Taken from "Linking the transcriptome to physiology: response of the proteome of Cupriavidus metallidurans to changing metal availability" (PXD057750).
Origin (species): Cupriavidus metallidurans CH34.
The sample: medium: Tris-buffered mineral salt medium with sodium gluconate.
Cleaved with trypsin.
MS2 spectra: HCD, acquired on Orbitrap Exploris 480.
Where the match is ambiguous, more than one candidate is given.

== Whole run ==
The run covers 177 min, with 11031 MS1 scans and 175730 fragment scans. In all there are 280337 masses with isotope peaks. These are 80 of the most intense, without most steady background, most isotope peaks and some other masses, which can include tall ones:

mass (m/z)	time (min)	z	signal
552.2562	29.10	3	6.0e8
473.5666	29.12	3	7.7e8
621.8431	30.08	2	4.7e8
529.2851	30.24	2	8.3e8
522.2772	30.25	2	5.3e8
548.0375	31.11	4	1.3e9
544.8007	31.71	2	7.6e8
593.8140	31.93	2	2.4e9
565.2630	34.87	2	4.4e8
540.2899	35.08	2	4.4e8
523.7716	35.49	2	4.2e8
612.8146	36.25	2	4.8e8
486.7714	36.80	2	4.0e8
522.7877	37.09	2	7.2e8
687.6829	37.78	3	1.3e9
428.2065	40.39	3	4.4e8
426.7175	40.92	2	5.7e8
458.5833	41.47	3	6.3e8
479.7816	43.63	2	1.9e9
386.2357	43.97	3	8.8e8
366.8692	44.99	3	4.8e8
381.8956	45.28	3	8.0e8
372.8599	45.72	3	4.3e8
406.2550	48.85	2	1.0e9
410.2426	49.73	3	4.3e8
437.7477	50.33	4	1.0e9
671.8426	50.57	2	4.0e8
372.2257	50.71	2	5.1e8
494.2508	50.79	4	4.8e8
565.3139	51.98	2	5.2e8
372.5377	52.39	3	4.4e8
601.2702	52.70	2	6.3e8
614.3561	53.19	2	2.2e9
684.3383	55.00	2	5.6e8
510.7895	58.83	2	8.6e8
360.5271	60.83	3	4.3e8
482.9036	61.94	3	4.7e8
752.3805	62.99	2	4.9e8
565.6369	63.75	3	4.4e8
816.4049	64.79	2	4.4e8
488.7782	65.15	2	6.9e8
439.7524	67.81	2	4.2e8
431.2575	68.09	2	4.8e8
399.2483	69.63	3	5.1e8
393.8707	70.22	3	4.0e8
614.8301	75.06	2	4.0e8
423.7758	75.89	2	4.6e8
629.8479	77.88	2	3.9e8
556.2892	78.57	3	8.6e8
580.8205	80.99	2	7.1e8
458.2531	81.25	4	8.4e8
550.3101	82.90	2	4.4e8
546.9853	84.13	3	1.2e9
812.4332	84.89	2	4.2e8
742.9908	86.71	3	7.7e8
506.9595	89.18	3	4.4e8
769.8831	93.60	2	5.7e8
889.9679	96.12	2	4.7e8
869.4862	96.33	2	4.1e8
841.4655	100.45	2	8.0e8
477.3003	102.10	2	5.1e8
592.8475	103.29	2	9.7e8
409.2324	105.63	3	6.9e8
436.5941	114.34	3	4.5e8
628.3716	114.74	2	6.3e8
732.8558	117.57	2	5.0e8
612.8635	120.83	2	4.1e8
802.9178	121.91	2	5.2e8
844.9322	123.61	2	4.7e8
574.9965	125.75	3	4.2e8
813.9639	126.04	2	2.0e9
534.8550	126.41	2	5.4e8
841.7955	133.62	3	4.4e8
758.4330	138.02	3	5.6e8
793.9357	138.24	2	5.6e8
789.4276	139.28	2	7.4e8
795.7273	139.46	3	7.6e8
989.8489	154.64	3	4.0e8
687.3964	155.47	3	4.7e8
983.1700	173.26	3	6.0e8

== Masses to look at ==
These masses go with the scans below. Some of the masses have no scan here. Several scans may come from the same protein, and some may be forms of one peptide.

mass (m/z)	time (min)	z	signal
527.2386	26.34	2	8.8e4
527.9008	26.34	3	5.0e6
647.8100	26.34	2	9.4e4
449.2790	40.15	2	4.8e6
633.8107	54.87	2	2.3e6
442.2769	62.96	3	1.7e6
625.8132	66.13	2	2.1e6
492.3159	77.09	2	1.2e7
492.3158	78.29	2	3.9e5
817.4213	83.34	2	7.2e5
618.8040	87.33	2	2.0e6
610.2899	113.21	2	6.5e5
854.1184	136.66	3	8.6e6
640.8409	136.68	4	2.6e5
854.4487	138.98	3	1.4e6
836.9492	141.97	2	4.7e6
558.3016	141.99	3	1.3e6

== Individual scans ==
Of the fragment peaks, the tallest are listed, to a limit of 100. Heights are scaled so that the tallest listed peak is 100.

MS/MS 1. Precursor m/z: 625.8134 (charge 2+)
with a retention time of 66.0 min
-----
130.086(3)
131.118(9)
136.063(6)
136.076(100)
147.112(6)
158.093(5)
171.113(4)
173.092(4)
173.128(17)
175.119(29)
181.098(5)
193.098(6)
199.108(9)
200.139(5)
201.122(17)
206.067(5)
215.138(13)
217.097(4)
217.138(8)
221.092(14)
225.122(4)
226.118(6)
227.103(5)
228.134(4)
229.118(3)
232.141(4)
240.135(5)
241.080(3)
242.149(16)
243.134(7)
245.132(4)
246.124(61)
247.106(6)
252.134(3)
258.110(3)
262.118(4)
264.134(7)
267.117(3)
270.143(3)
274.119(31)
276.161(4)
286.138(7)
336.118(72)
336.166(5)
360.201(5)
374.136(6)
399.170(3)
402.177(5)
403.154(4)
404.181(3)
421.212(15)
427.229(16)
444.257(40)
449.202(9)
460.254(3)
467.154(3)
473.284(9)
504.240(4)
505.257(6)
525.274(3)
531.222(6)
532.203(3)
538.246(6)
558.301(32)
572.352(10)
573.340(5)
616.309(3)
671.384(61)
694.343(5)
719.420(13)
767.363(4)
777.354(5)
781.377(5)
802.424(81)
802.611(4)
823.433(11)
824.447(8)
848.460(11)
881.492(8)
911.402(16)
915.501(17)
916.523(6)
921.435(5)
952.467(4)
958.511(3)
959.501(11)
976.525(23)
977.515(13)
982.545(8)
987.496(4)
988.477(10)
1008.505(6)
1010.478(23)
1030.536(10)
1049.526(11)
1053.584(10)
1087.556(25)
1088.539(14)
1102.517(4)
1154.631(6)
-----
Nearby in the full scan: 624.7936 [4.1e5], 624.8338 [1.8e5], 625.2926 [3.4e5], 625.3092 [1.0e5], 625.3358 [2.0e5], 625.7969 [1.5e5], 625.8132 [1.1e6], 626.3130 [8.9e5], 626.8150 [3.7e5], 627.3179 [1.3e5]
Shortlist: {"YGDIMLNPATR": "firm"}
Source protein: Two component transcriptional regulator, winged helix family (Rmet_5798, Q1LB19)
Marked peaks: 136.08 immonium Y, 802.42 y7, 336.12 b3, 671.38 y6, 444.26 y4, 558.30 y5, 175.12 y1, 1087.56 y10, 915.50 y8, 201.12 DI-CO internal, 427.23 y4-NH3, 221.09 b2, 1030.54 y9, 449.20 b4, 217.14 IM-CO internal, 286.14 GDI internal, 193.10 a2, 200.14 LN-CO internal, 158.09 y1-NH3, 173.09 AT internal, 228.13 LN internal, 245.13 IM internal, 229.12 DI internal, 270.14 PAT internal, 252.13 PAT-H2O internal

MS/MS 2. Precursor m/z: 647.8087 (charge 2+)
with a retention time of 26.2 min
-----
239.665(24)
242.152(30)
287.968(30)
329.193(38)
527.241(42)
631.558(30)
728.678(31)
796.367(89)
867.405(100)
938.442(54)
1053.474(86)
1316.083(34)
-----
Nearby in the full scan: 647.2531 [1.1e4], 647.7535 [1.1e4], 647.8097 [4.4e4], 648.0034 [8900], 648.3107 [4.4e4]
Shortlist: {"AGLDAASDQHGPR": "good"}
Source protein: Two component transcriptional regulator, winged helix family (Rmet_5798, Q1LB19)
Marked peaks: 867.41 y8, 796.37 y7, 1053.47 y10, 938.44 y9, 527.24 y10^2, 329.19 y3, 242.15 b3

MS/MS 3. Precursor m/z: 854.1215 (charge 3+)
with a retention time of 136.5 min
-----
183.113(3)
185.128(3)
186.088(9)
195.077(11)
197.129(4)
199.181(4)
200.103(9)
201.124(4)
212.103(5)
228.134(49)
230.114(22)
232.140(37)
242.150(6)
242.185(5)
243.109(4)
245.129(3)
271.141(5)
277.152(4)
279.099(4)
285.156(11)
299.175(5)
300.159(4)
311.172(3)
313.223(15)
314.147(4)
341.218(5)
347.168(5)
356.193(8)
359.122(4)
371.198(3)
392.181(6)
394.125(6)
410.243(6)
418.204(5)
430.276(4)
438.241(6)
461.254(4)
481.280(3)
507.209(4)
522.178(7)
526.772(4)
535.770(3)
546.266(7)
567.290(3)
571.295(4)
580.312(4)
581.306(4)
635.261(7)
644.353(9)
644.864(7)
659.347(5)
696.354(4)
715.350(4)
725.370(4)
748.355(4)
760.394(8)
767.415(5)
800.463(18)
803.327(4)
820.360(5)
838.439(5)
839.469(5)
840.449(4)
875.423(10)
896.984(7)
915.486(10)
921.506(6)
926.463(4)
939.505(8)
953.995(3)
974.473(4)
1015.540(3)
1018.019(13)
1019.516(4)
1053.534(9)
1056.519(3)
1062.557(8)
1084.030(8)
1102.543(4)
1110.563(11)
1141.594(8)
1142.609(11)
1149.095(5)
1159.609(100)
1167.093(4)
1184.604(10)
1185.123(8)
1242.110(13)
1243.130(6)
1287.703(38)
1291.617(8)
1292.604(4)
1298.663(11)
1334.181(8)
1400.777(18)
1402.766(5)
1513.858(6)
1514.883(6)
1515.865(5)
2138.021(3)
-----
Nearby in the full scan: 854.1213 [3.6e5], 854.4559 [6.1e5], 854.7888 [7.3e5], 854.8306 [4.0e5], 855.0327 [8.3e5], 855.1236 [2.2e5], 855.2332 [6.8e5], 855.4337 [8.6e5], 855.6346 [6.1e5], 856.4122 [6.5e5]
Shortlist: {"VAGLNAGADDYLIKPFDLQELAAR": "firm"}
Source protein: Two component transcriptional regulator, winged helix family (Rmet_5798, Q1LB19)
Marked peaks: 1159.61 y10, 228.13 b3, 1287.70 y11, 800.46 y7, 1400.78 y12, 313.22 a4, 1018.02 y18^2, 285.16 GLN internal, 1110.56 y20^2, 915.49 y8, 1184.60 b23-H2O^2, 186.09 NA internal, 644.35 y11^2, 200.10 AGA internal, 1053.53 y19^2, 356.19 AGLN internal, 1062.56 y9, 1141.59 y10-H2O, 242.15 LQ internal, 392.18 DYL internal, 1513.86 y13, 394.13 DDY internal, 242.19 IK internal, 1149.10 b22-H2O^2, 341.22 b4, 243.11 NAG internal, 279.10 DY internal, 571.30 y10-H2O^2, 314.15 NAGA internal, 507.21 DDYL internal, 430.28 y4, 277.15 YL internal, 580.31 y10^2, 1167.09 y21^2, 954.00 y16^2, 185.13 LA internal, 245.13 PF internal

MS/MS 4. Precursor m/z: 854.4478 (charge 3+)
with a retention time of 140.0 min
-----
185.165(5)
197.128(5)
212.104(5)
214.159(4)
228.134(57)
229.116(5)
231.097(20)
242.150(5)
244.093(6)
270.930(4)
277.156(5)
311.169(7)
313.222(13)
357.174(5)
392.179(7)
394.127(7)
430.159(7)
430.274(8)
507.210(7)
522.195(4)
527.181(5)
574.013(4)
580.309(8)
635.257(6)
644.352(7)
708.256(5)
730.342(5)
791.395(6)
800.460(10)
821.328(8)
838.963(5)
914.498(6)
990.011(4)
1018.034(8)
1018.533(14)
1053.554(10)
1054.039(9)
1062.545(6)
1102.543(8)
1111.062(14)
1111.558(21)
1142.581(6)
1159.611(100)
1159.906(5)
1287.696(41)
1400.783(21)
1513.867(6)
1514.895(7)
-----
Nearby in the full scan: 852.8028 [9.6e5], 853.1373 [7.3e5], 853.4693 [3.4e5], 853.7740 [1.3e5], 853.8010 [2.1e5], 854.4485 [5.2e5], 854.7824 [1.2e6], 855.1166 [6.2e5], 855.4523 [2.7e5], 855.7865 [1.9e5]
Relative to scan 3, the neutral mass is about 0.98 Da heavier. Shared peaks include that scan's y10, y10^2, y11, y11^2, y12, y13, y18^2 and y19^2. Moved by the same mass, divided by the ion's charge: scan 3's y20^2 to 1111.06.
Shortlist: {"VAGLN(deam)AGADDYLIKPFDLQELAAR": "good"}
Source protein: Two component transcriptional regulator, winged helix family (Rmet_5798, Q1LB19)
Marked peaks: 1159.61 y10, 228.13 b3, 1287.70 y11, 1400.78 y12, 1111.56 y20^2 M+1, 1018.53 y18^2 M+1, 1111.06 y20^2, 800.46 y7, 1053.55 y19^2, 580.31 y10^2, 430.27 y4, 1102.54 y20-NH3^2, 1018.03 y18^2, 392.18 DYL internal, 507.21 DDYL internal, 644.35 y11^2, 1062.55 y9, 1513.87 y13, 244.09 N(deam)AG internal, 1142.58 y10-NH3, 357.17 DLQ internal, 277.16 YL internal, 229.12 LN(deam) internal, 730.34 PFDLQE internal, 838.96 y14^2, 242.15 LQ internal

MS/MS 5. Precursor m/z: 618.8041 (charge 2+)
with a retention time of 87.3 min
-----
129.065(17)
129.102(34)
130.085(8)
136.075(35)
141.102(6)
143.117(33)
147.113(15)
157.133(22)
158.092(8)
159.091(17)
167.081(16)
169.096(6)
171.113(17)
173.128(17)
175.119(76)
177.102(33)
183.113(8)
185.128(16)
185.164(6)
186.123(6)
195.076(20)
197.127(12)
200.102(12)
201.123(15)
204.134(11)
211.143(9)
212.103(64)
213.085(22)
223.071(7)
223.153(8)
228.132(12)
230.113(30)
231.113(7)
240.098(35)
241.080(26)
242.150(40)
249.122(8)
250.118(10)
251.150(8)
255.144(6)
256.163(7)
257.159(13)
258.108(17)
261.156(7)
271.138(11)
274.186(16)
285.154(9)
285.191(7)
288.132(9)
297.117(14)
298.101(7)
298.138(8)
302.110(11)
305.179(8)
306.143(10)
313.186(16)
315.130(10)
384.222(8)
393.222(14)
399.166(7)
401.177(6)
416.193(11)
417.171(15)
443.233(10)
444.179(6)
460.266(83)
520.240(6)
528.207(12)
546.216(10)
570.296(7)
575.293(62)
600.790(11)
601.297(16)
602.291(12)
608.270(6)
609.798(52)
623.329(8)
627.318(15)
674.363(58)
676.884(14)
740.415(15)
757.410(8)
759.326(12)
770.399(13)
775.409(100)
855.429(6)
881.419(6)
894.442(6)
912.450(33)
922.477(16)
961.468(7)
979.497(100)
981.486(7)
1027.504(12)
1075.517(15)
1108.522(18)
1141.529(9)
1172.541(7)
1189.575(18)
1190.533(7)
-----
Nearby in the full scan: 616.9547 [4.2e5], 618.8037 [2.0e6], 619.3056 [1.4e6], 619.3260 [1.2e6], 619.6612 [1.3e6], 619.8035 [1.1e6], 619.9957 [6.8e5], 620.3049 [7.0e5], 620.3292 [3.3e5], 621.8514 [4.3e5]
Shortlist: {"QEGFTVDWVR": "firm"}
Source protein: Two component transcriptional regulator, winged helix family (Rmet_5798, Q1LB19)
Marked peaks: 775.41 y6, 979.50 y8, 460.27 y3, 175.12 y1, 575.29 y4, 674.36 y5, 609.80 precursor-H2O^2, 240.10 b2-H2O, 230.11 a2, 241.08 b2-NH3, 258.11 b2, 159.09 immonium W, 173.13 TV-CO internal, 274.19 y2, 922.48 y7, 201.12 TV internal, 297.12 b3-H2O, 257.16 y2-NH3, 759.33 b7-H2O, 546.22 b5-NH3, 306.14 GFT internal, 315.13 b3, 288.13 GFT-H2O internal, 249.12 FT internal, 158.09 y1-NH3, 183.11 TV-H2O internal, 298.10 b3-NH3, 231.11 FT-H2O internal
Probable co-eluting peptide: GAIAALGINYGDLGHQTGK (3+), giving 129.07 b2, 147.11 y1, 204.13 y2, 242.15 b3, 313.19 b4, 384.22 b5, 570.30 y5, 627.32 y6, 855.43 y8, 912.45 y9, 1075.52 y10

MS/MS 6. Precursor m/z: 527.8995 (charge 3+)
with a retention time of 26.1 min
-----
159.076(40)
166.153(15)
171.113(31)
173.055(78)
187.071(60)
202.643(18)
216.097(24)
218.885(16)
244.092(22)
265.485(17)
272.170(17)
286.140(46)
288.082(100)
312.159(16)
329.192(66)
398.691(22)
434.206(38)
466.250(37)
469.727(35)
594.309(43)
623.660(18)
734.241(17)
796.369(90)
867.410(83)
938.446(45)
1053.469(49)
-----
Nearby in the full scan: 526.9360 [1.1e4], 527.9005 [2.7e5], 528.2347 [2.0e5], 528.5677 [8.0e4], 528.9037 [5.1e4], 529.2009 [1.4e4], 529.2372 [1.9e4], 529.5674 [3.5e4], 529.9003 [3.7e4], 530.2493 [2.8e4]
Compared with scan 2, this peptide measures about 287.07 Da heavier. The two peak together, so the shorter may have broken off the longer in the ion source. Recurring here: that scan's y3, y7, y8, y9 and y10.
Shortlist: {"DGDAGLDAASDQHGPR": "firm"}
Source protein: Two component transcriptional regulator, winged helix family (Rmet_5798, Q1LB19)
Marked peaks: 288.08 b3, 796.37 y7, 867.41 y8, 173.06 b2, 329.19 y3, 187.07 DA internal, 1053.47 y10, 286.14 GLD internal, 938.45 y9, 594.31 y5, 159.08 AS internal, 434.21 y8^2, 466.25 y4, 469.73 y9^2, 171.11 GL internal, 216.10 DQ-CO internal, 398.69 y7^2, 244.09 DQ internal, 272.17 y2

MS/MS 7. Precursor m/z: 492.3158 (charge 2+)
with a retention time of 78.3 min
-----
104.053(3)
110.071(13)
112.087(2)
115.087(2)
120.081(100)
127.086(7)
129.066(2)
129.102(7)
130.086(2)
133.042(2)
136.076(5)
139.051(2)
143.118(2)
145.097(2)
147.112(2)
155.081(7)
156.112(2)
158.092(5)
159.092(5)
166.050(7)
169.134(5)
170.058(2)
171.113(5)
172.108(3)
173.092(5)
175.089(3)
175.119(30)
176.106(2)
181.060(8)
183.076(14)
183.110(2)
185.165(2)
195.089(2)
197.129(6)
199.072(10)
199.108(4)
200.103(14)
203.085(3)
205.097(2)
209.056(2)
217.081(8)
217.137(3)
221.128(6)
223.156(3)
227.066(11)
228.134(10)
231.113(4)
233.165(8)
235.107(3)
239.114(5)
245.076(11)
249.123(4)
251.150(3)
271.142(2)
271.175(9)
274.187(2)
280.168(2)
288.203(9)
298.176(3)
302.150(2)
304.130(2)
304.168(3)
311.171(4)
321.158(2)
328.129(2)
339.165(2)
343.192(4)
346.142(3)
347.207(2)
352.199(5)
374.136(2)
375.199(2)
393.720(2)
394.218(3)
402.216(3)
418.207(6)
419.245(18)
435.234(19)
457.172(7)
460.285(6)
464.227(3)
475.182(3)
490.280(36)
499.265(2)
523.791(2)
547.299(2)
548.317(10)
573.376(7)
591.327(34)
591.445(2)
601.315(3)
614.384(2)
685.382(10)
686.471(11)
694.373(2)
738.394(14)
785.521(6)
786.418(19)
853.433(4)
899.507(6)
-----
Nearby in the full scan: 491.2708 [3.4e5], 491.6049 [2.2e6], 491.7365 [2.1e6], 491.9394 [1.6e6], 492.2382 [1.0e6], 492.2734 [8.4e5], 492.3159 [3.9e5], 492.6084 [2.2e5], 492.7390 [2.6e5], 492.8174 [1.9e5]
Shortlist: {"TPVLILTAR": "tentative", "TPVIILTAR": "tentative"}
Mass alone cannot separate the I and L versions.
Source protein: Two component transcriptional regulator, winged helix family (Rmet_5798, Q1LB19)
Marked peaks (best match): 175.12 y1, 573.38 y5, 785.52 y7, 460.29 y4, 171.11 a2, 158.09 y1-NH3, 199.11 b2, 298.18 b3, 347.21 y3, 112.09 immonium R-NH3, 280.17 b3-H2O

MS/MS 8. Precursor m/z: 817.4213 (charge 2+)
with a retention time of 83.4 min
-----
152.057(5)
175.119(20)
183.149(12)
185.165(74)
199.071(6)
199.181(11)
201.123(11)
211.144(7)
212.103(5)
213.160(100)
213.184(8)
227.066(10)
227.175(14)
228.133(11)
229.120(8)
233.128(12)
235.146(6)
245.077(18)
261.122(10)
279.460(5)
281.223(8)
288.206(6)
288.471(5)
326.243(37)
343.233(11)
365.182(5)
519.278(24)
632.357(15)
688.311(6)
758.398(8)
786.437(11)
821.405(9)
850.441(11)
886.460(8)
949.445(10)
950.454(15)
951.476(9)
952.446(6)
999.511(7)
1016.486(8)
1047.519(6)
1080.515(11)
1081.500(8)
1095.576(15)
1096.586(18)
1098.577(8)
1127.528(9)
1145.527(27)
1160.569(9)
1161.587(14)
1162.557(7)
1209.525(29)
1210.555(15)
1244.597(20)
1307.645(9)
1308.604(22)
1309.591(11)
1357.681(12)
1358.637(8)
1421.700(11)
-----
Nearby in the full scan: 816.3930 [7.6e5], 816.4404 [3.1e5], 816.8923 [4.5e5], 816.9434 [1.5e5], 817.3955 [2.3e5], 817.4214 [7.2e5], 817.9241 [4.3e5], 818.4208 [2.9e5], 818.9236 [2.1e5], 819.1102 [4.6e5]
Shortlist: {"VLLVEDDAM(ox)IGESVK": "good"}
Source protein: Two component transcriptional regulator, winged helix family (Rmet_5798, Q1LB19)
Marked peaks: 213.16 b2, 185.17 a2, 326.24 b3, 1209.53 y11, 1145.53 y11-CH4SO, 519.28 y5, 1308.60 y12, 1244.60 y12-CH4SO, 632.36 y6, 1357.68 y13-CH4SO, 850.44 y8, 786.44 y8-CH4SO, 1421.70 y13, 1016.49 y10-CH4SO

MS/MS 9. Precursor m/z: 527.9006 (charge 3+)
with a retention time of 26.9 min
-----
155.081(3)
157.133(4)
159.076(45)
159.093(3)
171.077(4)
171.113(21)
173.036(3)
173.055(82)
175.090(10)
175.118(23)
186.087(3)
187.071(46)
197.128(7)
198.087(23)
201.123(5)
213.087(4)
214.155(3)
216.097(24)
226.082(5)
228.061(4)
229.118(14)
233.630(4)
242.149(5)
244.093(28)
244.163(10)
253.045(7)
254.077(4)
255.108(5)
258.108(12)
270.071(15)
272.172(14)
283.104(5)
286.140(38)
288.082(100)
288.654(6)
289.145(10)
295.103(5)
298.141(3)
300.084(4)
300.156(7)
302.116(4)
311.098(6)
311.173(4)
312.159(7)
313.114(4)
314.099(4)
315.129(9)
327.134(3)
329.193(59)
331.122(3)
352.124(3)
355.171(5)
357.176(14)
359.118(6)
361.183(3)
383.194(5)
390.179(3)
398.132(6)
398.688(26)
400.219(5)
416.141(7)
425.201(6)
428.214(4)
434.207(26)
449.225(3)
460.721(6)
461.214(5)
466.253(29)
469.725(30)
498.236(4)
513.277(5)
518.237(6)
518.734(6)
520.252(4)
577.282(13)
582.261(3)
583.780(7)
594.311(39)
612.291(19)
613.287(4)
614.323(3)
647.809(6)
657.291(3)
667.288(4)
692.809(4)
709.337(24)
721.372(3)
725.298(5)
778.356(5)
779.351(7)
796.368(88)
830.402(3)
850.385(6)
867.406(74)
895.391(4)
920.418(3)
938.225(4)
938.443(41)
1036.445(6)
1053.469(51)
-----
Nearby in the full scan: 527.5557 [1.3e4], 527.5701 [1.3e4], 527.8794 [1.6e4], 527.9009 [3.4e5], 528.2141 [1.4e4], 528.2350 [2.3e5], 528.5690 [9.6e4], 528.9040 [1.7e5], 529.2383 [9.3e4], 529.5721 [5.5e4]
The same precursor as scan 6. The peaks in common include scan 6's y5, y7, y7^2, y8, y8^2, y9, y9^2 and y10.
Shortlist: {"DGDAGLDAASDQHGPR": "firm"}
Source protein: Two component transcriptional regulator, winged helix family (Rmet_5798, Q1LB19)
Marked peaks: 288.08 b3, 796.37 y7, 173.06 b2, 867.41 y8, 329.19 y3, 1053.47 y10, 187.07 DA internal, 159.08 AS internal, 938.44 y9, 594.31 y5, 286.14 GLD internal, 469.73 y9^2, 466.25 y4, 244.09 DQ internal, 398.69 y7^2, 434.21 y8^2, 709.34 y6, 216.10 DQ-CO internal, 175.12 y1, 171.11 GL internal, 612.29 y12^2, 270.07 b3-H2O, 357.18 DAGL internal, 272.17 y2, 229.12 LD internal, 577.28 y5-NH3, 258.11 DAA internal, 289.15 y5-NH3^2, 583.78 y11^2, 416.14 b5, 300.16 LDA internal, 460.72 y9-H2O^2, 518.73 y10-H2O^2 M+1, 398.13 b5-H2O, 518.24 y10-H2O^2, 647.81 y13^2, 850.39 y8-NH3, 425.20 y8-H2O^2, 359.12 b4, 1036.45 y10-NH3, 242.15 AGL internal, 201.12 LD-CO internal, 778.36 y7-H2O, 461.21 y9-NH3^2, 355.17 y6^2, 233.63 y4^2, 155.08 GP internal, 449.23 y4-NH3, 331.12 a4

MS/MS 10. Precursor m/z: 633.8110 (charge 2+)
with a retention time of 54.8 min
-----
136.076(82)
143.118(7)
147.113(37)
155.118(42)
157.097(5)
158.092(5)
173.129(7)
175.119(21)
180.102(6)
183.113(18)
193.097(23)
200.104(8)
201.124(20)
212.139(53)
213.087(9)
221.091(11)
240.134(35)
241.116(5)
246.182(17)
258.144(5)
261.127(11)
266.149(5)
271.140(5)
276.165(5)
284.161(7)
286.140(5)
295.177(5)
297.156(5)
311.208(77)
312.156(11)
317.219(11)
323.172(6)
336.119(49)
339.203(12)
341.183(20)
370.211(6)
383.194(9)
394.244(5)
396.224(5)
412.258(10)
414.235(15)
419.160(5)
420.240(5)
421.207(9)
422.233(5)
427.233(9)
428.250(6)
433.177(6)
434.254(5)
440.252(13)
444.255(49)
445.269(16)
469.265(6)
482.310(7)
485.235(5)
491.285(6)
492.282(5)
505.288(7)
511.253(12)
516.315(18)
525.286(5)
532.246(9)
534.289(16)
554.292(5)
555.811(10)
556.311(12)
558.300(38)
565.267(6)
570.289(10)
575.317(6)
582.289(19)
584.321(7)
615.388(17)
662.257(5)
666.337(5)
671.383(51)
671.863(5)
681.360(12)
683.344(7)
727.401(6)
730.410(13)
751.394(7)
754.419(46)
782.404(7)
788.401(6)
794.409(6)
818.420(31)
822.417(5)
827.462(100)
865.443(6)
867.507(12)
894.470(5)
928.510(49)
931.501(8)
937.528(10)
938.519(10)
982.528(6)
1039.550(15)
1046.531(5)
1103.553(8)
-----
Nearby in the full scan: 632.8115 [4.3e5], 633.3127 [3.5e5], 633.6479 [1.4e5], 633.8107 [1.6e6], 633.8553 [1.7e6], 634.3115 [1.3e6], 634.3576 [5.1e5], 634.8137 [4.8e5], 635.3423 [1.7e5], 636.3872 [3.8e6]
Relative to scan 1, the neutral mass is about 16.00 Da heavier. Recurring here: that scan's b2, b3, y1, y4, y5 and y6. Moved by the same mass: scan 1's y7 to 818.42, y8 to 931.50, y9 to 1046.53, y10 to 1103.55.
Shortlist: {"YGDIM(ox)LNPATR": "firm"}
Source protein: Two component transcriptional regulator, winged helix family (Rmet_5798, Q1LB19)
Marked peaks: 136.08 immonium Y, 671.38 y6, 444.26 y4, 336.12 b3, 754.42 y7-CH4SO, 558.30 y5, 818.42 y7, 193.10 a2, 175.12 y1, 1039.55 y10-CH4SO, 867.51 y8-CH4SO, 221.09 b2, 427.23 y4-NH3, 1103.55 y10, 931.50 y8, 433.18 GDIM(ox) internal, 982.53 y9-CH4SO, 276.17 y2, 286.14 GDI internal, 158.09 y1-NH3, 271.14 y5-NH3^2, 396.22 LNPA internal, 1046.53 y9

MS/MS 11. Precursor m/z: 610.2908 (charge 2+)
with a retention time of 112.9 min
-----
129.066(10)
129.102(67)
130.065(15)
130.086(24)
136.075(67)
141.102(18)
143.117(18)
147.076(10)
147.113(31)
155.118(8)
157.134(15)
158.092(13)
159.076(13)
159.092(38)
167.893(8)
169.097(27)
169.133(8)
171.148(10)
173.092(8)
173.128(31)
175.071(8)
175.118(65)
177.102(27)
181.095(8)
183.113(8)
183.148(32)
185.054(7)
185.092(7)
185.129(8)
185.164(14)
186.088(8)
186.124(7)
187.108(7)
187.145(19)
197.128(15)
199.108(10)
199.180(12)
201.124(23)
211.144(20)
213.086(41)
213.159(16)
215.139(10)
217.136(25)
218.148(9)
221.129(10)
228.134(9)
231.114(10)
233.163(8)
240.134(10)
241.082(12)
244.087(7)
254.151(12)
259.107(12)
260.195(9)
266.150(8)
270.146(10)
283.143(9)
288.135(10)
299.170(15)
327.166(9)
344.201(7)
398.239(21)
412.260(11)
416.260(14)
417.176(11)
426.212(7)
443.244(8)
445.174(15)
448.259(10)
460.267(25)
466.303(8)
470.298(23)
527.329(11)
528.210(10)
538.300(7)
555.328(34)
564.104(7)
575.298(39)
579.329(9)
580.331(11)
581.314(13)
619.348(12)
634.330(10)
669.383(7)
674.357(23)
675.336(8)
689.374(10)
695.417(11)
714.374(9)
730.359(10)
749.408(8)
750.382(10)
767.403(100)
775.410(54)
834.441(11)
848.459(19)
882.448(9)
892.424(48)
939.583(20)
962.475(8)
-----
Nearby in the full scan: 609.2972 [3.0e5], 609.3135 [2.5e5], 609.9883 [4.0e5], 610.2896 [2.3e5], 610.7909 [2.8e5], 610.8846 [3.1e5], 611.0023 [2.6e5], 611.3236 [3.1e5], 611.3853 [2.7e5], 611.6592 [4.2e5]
Against scan 5, this peptide measures about 17.03 Da lighter. The peaks in common include that scan's y1, y3, y4, y5 and y6. Moved by the same mass: that scan's b2 to 241.08.
Shortlist: {"(pyro)-QEGFTVDWVR": "firm"}
Source protein: Two component transcriptional regulator, winged helix family (Rmet_5798, Q1LB19)
Marked peaks: 175.12 y1, 775.41 y6, 213.09 a2, 575.30 y4, 159.09 immonium W, 460.27 y3, 674.36 y5, 445.17 b4, 158.09 y1-NH3, 241.08 b2, 417.18 a4, 528.21 b5-H2O, 962.48 y8-NH3, 443.24 y3-NH3

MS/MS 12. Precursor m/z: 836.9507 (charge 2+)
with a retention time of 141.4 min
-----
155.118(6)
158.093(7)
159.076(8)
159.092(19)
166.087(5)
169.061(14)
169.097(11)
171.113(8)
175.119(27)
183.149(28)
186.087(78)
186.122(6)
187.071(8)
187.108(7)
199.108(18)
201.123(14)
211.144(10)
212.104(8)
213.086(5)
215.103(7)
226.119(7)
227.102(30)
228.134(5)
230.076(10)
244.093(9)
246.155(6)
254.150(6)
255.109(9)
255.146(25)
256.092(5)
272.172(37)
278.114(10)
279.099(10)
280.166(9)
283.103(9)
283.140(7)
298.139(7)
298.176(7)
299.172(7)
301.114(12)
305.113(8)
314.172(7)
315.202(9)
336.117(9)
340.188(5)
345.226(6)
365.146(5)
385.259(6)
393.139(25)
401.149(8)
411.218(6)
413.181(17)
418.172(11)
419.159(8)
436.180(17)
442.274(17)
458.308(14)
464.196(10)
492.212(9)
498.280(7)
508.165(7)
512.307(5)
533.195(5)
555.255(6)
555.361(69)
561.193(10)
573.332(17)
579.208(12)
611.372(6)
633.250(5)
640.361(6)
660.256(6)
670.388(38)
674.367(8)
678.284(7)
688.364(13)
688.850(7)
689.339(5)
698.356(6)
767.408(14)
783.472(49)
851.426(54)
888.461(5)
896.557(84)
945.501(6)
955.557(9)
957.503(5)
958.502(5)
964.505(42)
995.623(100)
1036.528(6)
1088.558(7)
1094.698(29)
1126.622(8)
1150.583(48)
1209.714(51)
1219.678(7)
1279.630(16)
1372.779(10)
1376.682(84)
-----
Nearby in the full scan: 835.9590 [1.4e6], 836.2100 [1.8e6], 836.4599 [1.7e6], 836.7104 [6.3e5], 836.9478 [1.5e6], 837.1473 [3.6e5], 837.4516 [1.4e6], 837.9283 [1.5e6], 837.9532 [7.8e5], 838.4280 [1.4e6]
Shortlist: {"ADGGYDVVLLDLGLPR": "firm"}
Source protein: Two component transcriptional regulator, winged helix family (Rmet_5798, Q1LB19)
Marked peaks: 995.62 y9, 896.56 y8, 555.36 y5, 1209.71 y11, 783.47 y7, 670.39 y6, 272.17 y2, 1094.70 y10, 183.15 LP-CO internal, 175.12 y1, 255.15 y2-NH3, 393.14 DGGY internal, 442.27 y4, 169.06 b2-H2O, 579.21 b6, 301.11 b4, 211.14 LP internal, 278.11 GGY internal, 1372.78 y12, 561.19 b6-H2O, 279.10 YD internal, 230.08 DGG internal, 283.10 b4-H2O, 336.12 GYD internal, 244.09 b3, 187.07 b2, 159.08 a2, 171.11 LG internal, 215.10 DV internal, 187.11 DV-CO internal, 158.09 y1-NH3, 314.17 DVV internal, 385.26 y3, 660.26 b7-H2O
Probable co-eluting peptide: ANLPEWLYDDLVAR (2+), giving 186.09 b2, 246.16 y2, 299.17 b3, 345.23 y3, 458.31 y4, 573.33 y5, 688.36 y6, 851.43 y7, 964.51 y8, 1150.58 y9, 1279.63 y10, 1376.68 y11

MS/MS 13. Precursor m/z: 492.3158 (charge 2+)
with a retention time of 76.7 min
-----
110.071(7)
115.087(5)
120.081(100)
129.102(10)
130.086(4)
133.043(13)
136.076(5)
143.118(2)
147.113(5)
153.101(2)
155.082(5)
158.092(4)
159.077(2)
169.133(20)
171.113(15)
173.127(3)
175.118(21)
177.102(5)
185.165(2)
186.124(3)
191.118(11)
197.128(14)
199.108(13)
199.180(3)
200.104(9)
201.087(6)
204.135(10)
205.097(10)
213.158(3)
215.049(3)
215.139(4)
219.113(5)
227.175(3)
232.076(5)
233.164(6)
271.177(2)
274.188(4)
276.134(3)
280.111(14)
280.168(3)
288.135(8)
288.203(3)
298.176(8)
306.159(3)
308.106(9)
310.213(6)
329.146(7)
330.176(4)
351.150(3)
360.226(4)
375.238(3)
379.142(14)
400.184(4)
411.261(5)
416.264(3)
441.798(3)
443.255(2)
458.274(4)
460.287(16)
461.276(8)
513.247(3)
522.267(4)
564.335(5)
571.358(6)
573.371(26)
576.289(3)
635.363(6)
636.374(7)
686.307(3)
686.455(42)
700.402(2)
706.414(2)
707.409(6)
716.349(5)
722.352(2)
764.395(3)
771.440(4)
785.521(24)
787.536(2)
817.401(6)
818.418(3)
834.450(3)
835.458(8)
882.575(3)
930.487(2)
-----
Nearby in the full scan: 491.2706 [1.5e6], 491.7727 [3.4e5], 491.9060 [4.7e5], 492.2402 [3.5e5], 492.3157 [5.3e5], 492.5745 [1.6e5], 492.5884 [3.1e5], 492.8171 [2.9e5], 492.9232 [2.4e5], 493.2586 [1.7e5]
Shortlist: {"TPVLILTAR": "tentative", "TPVIILTAR": "tentative"}
Mass alone cannot separate the I and L versions.
Source protein: Two component transcriptional regulator, winged helix family (Rmet_5798, Q1LB19)
Marked peaks (best match): 686.46 y6, 573.37 y5, 785.52 y7, 175.12 y1, 460.29 y4, 171.11 a2, 199.11 b2, 298.18 b3, 310.21 PVL internal, 411.26 b4, 330.18 y3-NH3, 158.09 y1-NH3, 280.17 b3-H2O, 882.58 y8

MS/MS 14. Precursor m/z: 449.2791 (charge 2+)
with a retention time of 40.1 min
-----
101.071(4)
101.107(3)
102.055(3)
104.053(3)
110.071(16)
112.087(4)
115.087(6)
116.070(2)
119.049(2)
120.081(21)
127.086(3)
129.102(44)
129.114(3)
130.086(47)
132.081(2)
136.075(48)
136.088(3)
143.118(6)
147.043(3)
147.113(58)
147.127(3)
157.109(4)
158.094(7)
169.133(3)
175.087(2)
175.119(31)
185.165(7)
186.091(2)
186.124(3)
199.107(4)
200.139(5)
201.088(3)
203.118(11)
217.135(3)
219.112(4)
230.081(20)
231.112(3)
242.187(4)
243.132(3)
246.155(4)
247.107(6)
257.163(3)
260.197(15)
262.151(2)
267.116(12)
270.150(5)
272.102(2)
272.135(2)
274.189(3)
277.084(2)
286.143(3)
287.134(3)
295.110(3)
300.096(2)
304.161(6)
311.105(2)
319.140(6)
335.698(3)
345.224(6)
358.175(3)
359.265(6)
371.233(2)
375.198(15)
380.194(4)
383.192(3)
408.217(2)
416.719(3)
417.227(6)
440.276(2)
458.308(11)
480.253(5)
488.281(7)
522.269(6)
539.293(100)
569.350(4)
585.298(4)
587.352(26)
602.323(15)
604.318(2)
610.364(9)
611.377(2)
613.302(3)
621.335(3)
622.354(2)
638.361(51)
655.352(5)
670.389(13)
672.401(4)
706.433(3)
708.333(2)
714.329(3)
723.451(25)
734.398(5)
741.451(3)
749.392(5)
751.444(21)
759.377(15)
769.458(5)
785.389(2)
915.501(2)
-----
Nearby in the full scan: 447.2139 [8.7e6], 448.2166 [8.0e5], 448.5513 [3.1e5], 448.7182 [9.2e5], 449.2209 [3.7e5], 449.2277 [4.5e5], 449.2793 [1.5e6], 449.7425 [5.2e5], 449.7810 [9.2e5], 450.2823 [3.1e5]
Shortlist: {"RPGLDVLK": "fair"}
Source protein: Two component transcriptional regulator, winged helix family (Rmet_5798, Q1LB19), if the peptide is right
Marked peaks: 539.29 b5, 147.11 y1, 638.36 b6, 130.09 y1-NH3, 129.10 y1-H2O, 723.45 a7, 751.44 b7, 260.20 y2, 610.36 a6, 522.27 b5-NH3, 359.27 y3, 270.15 b5^2, 112.09 immonium R-NH3, 242.19 y2-H2O, 621.34 b6-NH3, 129.11 a1, 741.45 y7, 101.11 immonium K, 383.19 PGLD internal, 440.28 precursor-H2O^2

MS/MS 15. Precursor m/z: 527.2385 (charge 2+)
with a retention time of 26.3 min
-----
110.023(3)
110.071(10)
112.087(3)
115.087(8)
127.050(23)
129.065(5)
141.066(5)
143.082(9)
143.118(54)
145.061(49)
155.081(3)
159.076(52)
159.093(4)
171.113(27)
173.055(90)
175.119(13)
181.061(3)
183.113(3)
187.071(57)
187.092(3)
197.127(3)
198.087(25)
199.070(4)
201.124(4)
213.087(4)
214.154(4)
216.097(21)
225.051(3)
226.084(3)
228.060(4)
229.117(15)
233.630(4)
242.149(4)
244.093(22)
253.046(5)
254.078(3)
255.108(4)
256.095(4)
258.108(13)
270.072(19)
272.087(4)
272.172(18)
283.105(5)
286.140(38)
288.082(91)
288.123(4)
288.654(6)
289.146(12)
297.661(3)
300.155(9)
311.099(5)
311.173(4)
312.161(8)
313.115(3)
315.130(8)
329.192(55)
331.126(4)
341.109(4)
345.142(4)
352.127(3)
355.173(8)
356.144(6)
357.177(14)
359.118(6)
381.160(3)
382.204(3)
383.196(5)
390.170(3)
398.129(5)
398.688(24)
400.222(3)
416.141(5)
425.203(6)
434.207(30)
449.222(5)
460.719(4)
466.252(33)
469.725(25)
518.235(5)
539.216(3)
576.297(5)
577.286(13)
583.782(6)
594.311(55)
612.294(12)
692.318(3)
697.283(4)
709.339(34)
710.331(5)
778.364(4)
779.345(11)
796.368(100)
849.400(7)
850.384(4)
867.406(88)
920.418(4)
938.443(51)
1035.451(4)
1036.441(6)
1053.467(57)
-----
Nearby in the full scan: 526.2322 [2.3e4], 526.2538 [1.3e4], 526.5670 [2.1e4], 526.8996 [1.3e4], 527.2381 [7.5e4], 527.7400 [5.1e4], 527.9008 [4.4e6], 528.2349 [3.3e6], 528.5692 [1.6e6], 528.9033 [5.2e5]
Relative to scan 2, this peptide measures about 241.14 Da lighter. The two peak together, so the shorter may have broken off the longer in the ion source. Shared peaks include that scan's y3, y7, y8 and y9.
Shortlist: {"DAASDQHGPR": "firm"}
Source protein: Two component transcriptional regulator, winged helix family (Rmet_5798, Q1LB19)
Marked peaks: 796.37 y7, 867.41 y8, 187.07 b2, 1053.47 precursor, 594.31 y5, 329.19 y3, 159.08 a2, 938.44 y9, 709.34 y6, 466.25 y4, 434.21 y8^2, 469.73 y9^2, 398.69 y7^2, 244.09 DQ internal, 216.10 DQ-CO internal, 272.17 y2, 577.29 y5-NH3, 258.11 b3, 175.12 y1, 289.15 y5-NH3^2, 779.35 y7-NH3, 110.07 immonium H, 143.08 AA internal, 115.09 AA-CO internal, 355.17 y6^2, 849.40 y8-H2O, 425.20 y8-H2O^2, 449.22 y4-NH3, 518.24 precursor-H2O^2, 850.38 y8-NH3, 778.36 y7-H2O, 331.13 SDQ internal, 460.72 y9-H2O^2, 345.14 b4, 313.12 SDQ-H2O internal, 297.66 y5^2, 155.08 GP internal, 112.09 immonium R-NH3

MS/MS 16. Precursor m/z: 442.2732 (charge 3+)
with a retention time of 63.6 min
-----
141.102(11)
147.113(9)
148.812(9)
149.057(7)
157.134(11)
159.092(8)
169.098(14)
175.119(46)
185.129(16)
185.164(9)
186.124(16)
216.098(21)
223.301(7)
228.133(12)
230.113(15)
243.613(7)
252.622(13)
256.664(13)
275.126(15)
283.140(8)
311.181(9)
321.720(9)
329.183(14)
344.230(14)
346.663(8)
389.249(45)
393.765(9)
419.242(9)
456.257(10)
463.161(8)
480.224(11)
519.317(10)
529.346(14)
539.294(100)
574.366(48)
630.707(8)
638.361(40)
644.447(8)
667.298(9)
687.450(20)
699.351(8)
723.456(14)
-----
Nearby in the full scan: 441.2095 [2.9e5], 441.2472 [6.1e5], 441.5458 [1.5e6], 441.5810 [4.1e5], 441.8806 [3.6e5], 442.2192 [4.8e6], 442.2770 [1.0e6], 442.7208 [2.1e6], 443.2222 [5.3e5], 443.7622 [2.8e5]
Shortlist: {"RPGLDVLK(cam)TLR": "good"}
Source protein: Two component transcriptional regulator, winged helix family (Rmet_5798, Q1LB19)
Marked peaks: 539.29 b5, 574.37 y4, 175.12 y1, 389.25 y3, 638.36 b6, 687.45 y5, 186.12 y3-H2O^2, 344.23 y5^2, 393.77 y6^2, 311.18 b3

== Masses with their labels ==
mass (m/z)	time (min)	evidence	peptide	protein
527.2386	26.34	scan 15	DAASDQHGPR	Two component transcriptional regulator, winged helix family (Q1LB19)
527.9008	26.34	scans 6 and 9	DGDAGLDAASDQHGPR	Two component transcriptional regulator, winged helix family (Q1LB19)
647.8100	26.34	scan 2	AGLDAASDQHGPR	Two component transcriptional regulator, winged helix family (Q1LB19)
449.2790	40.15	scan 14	RPGLDVLK (uncertain)	Two component transcriptional regulator, winged helix family (Q1LB19), if the peptide is right
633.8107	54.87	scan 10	YGDIM(ox)LNPATR	Two component transcriptional regulator, winged helix family (Q1LB19)
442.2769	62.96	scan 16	RPGLDVLK(cam)TLR	Two component transcriptional regulator, winged helix family (Q1LB19)
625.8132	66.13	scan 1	YGDIMLNPATR	Two component transcriptional regulator, winged helix family (Q1LB19)
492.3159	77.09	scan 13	TPVLILTAR (I or L uncertain)	Two component transcriptional regulator, winged helix family (Q1LB19)
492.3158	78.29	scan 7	TPVLILTAR (I or L uncertain)	Two component transcriptional regulator, winged helix family (Q1LB19)
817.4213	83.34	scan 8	VLLVEDDAM(ox)IGESVK	Two component transcriptional regulator, winged helix family (Q1LB19)
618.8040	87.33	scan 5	QEGFTVDWVR	Two component transcriptional regulator, winged helix family (Q1LB19)
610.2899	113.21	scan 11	(pyro)-QEGFTVDWVR	Two component transcriptional regulator, winged helix family (Q1LB19)
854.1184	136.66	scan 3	VAGLNAGADDYLIKPFDLQELAAR	Two component transcriptional regulator, winged helix family (Q1LB19)
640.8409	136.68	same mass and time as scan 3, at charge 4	VAGLNAGADDYLIKPFDLQELAAR	Two component transcriptional regulator, winged helix family (Q1LB19)
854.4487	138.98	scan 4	VAGLN(deam)AGADDYLIKPFDLQELAAR	Two component transcriptional regulator, winged helix family (Q1LB19)
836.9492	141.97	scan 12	ADGGYDVVLLDLGLPR	Two component transcriptional regulator, winged helix family (Q1LB19)
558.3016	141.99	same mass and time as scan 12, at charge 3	ADGGYDVVLLDLGLPR	Two component transcriptional regulator, winged helix family (Q1LB19)

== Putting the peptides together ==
- Scans 1, 2, 3, 4, 5, 6, 7, 8, 9, 10, 11, 12, 13, 15 and 16: 10 peptides of Two component transcriptional regulator, winged helix family (Rmet_5798, Q1LB19). These scans cover residues 3-17, 22-74, 80-88, 95-118 and 136-146 of its 242 residues. Scan 14 may belong here too.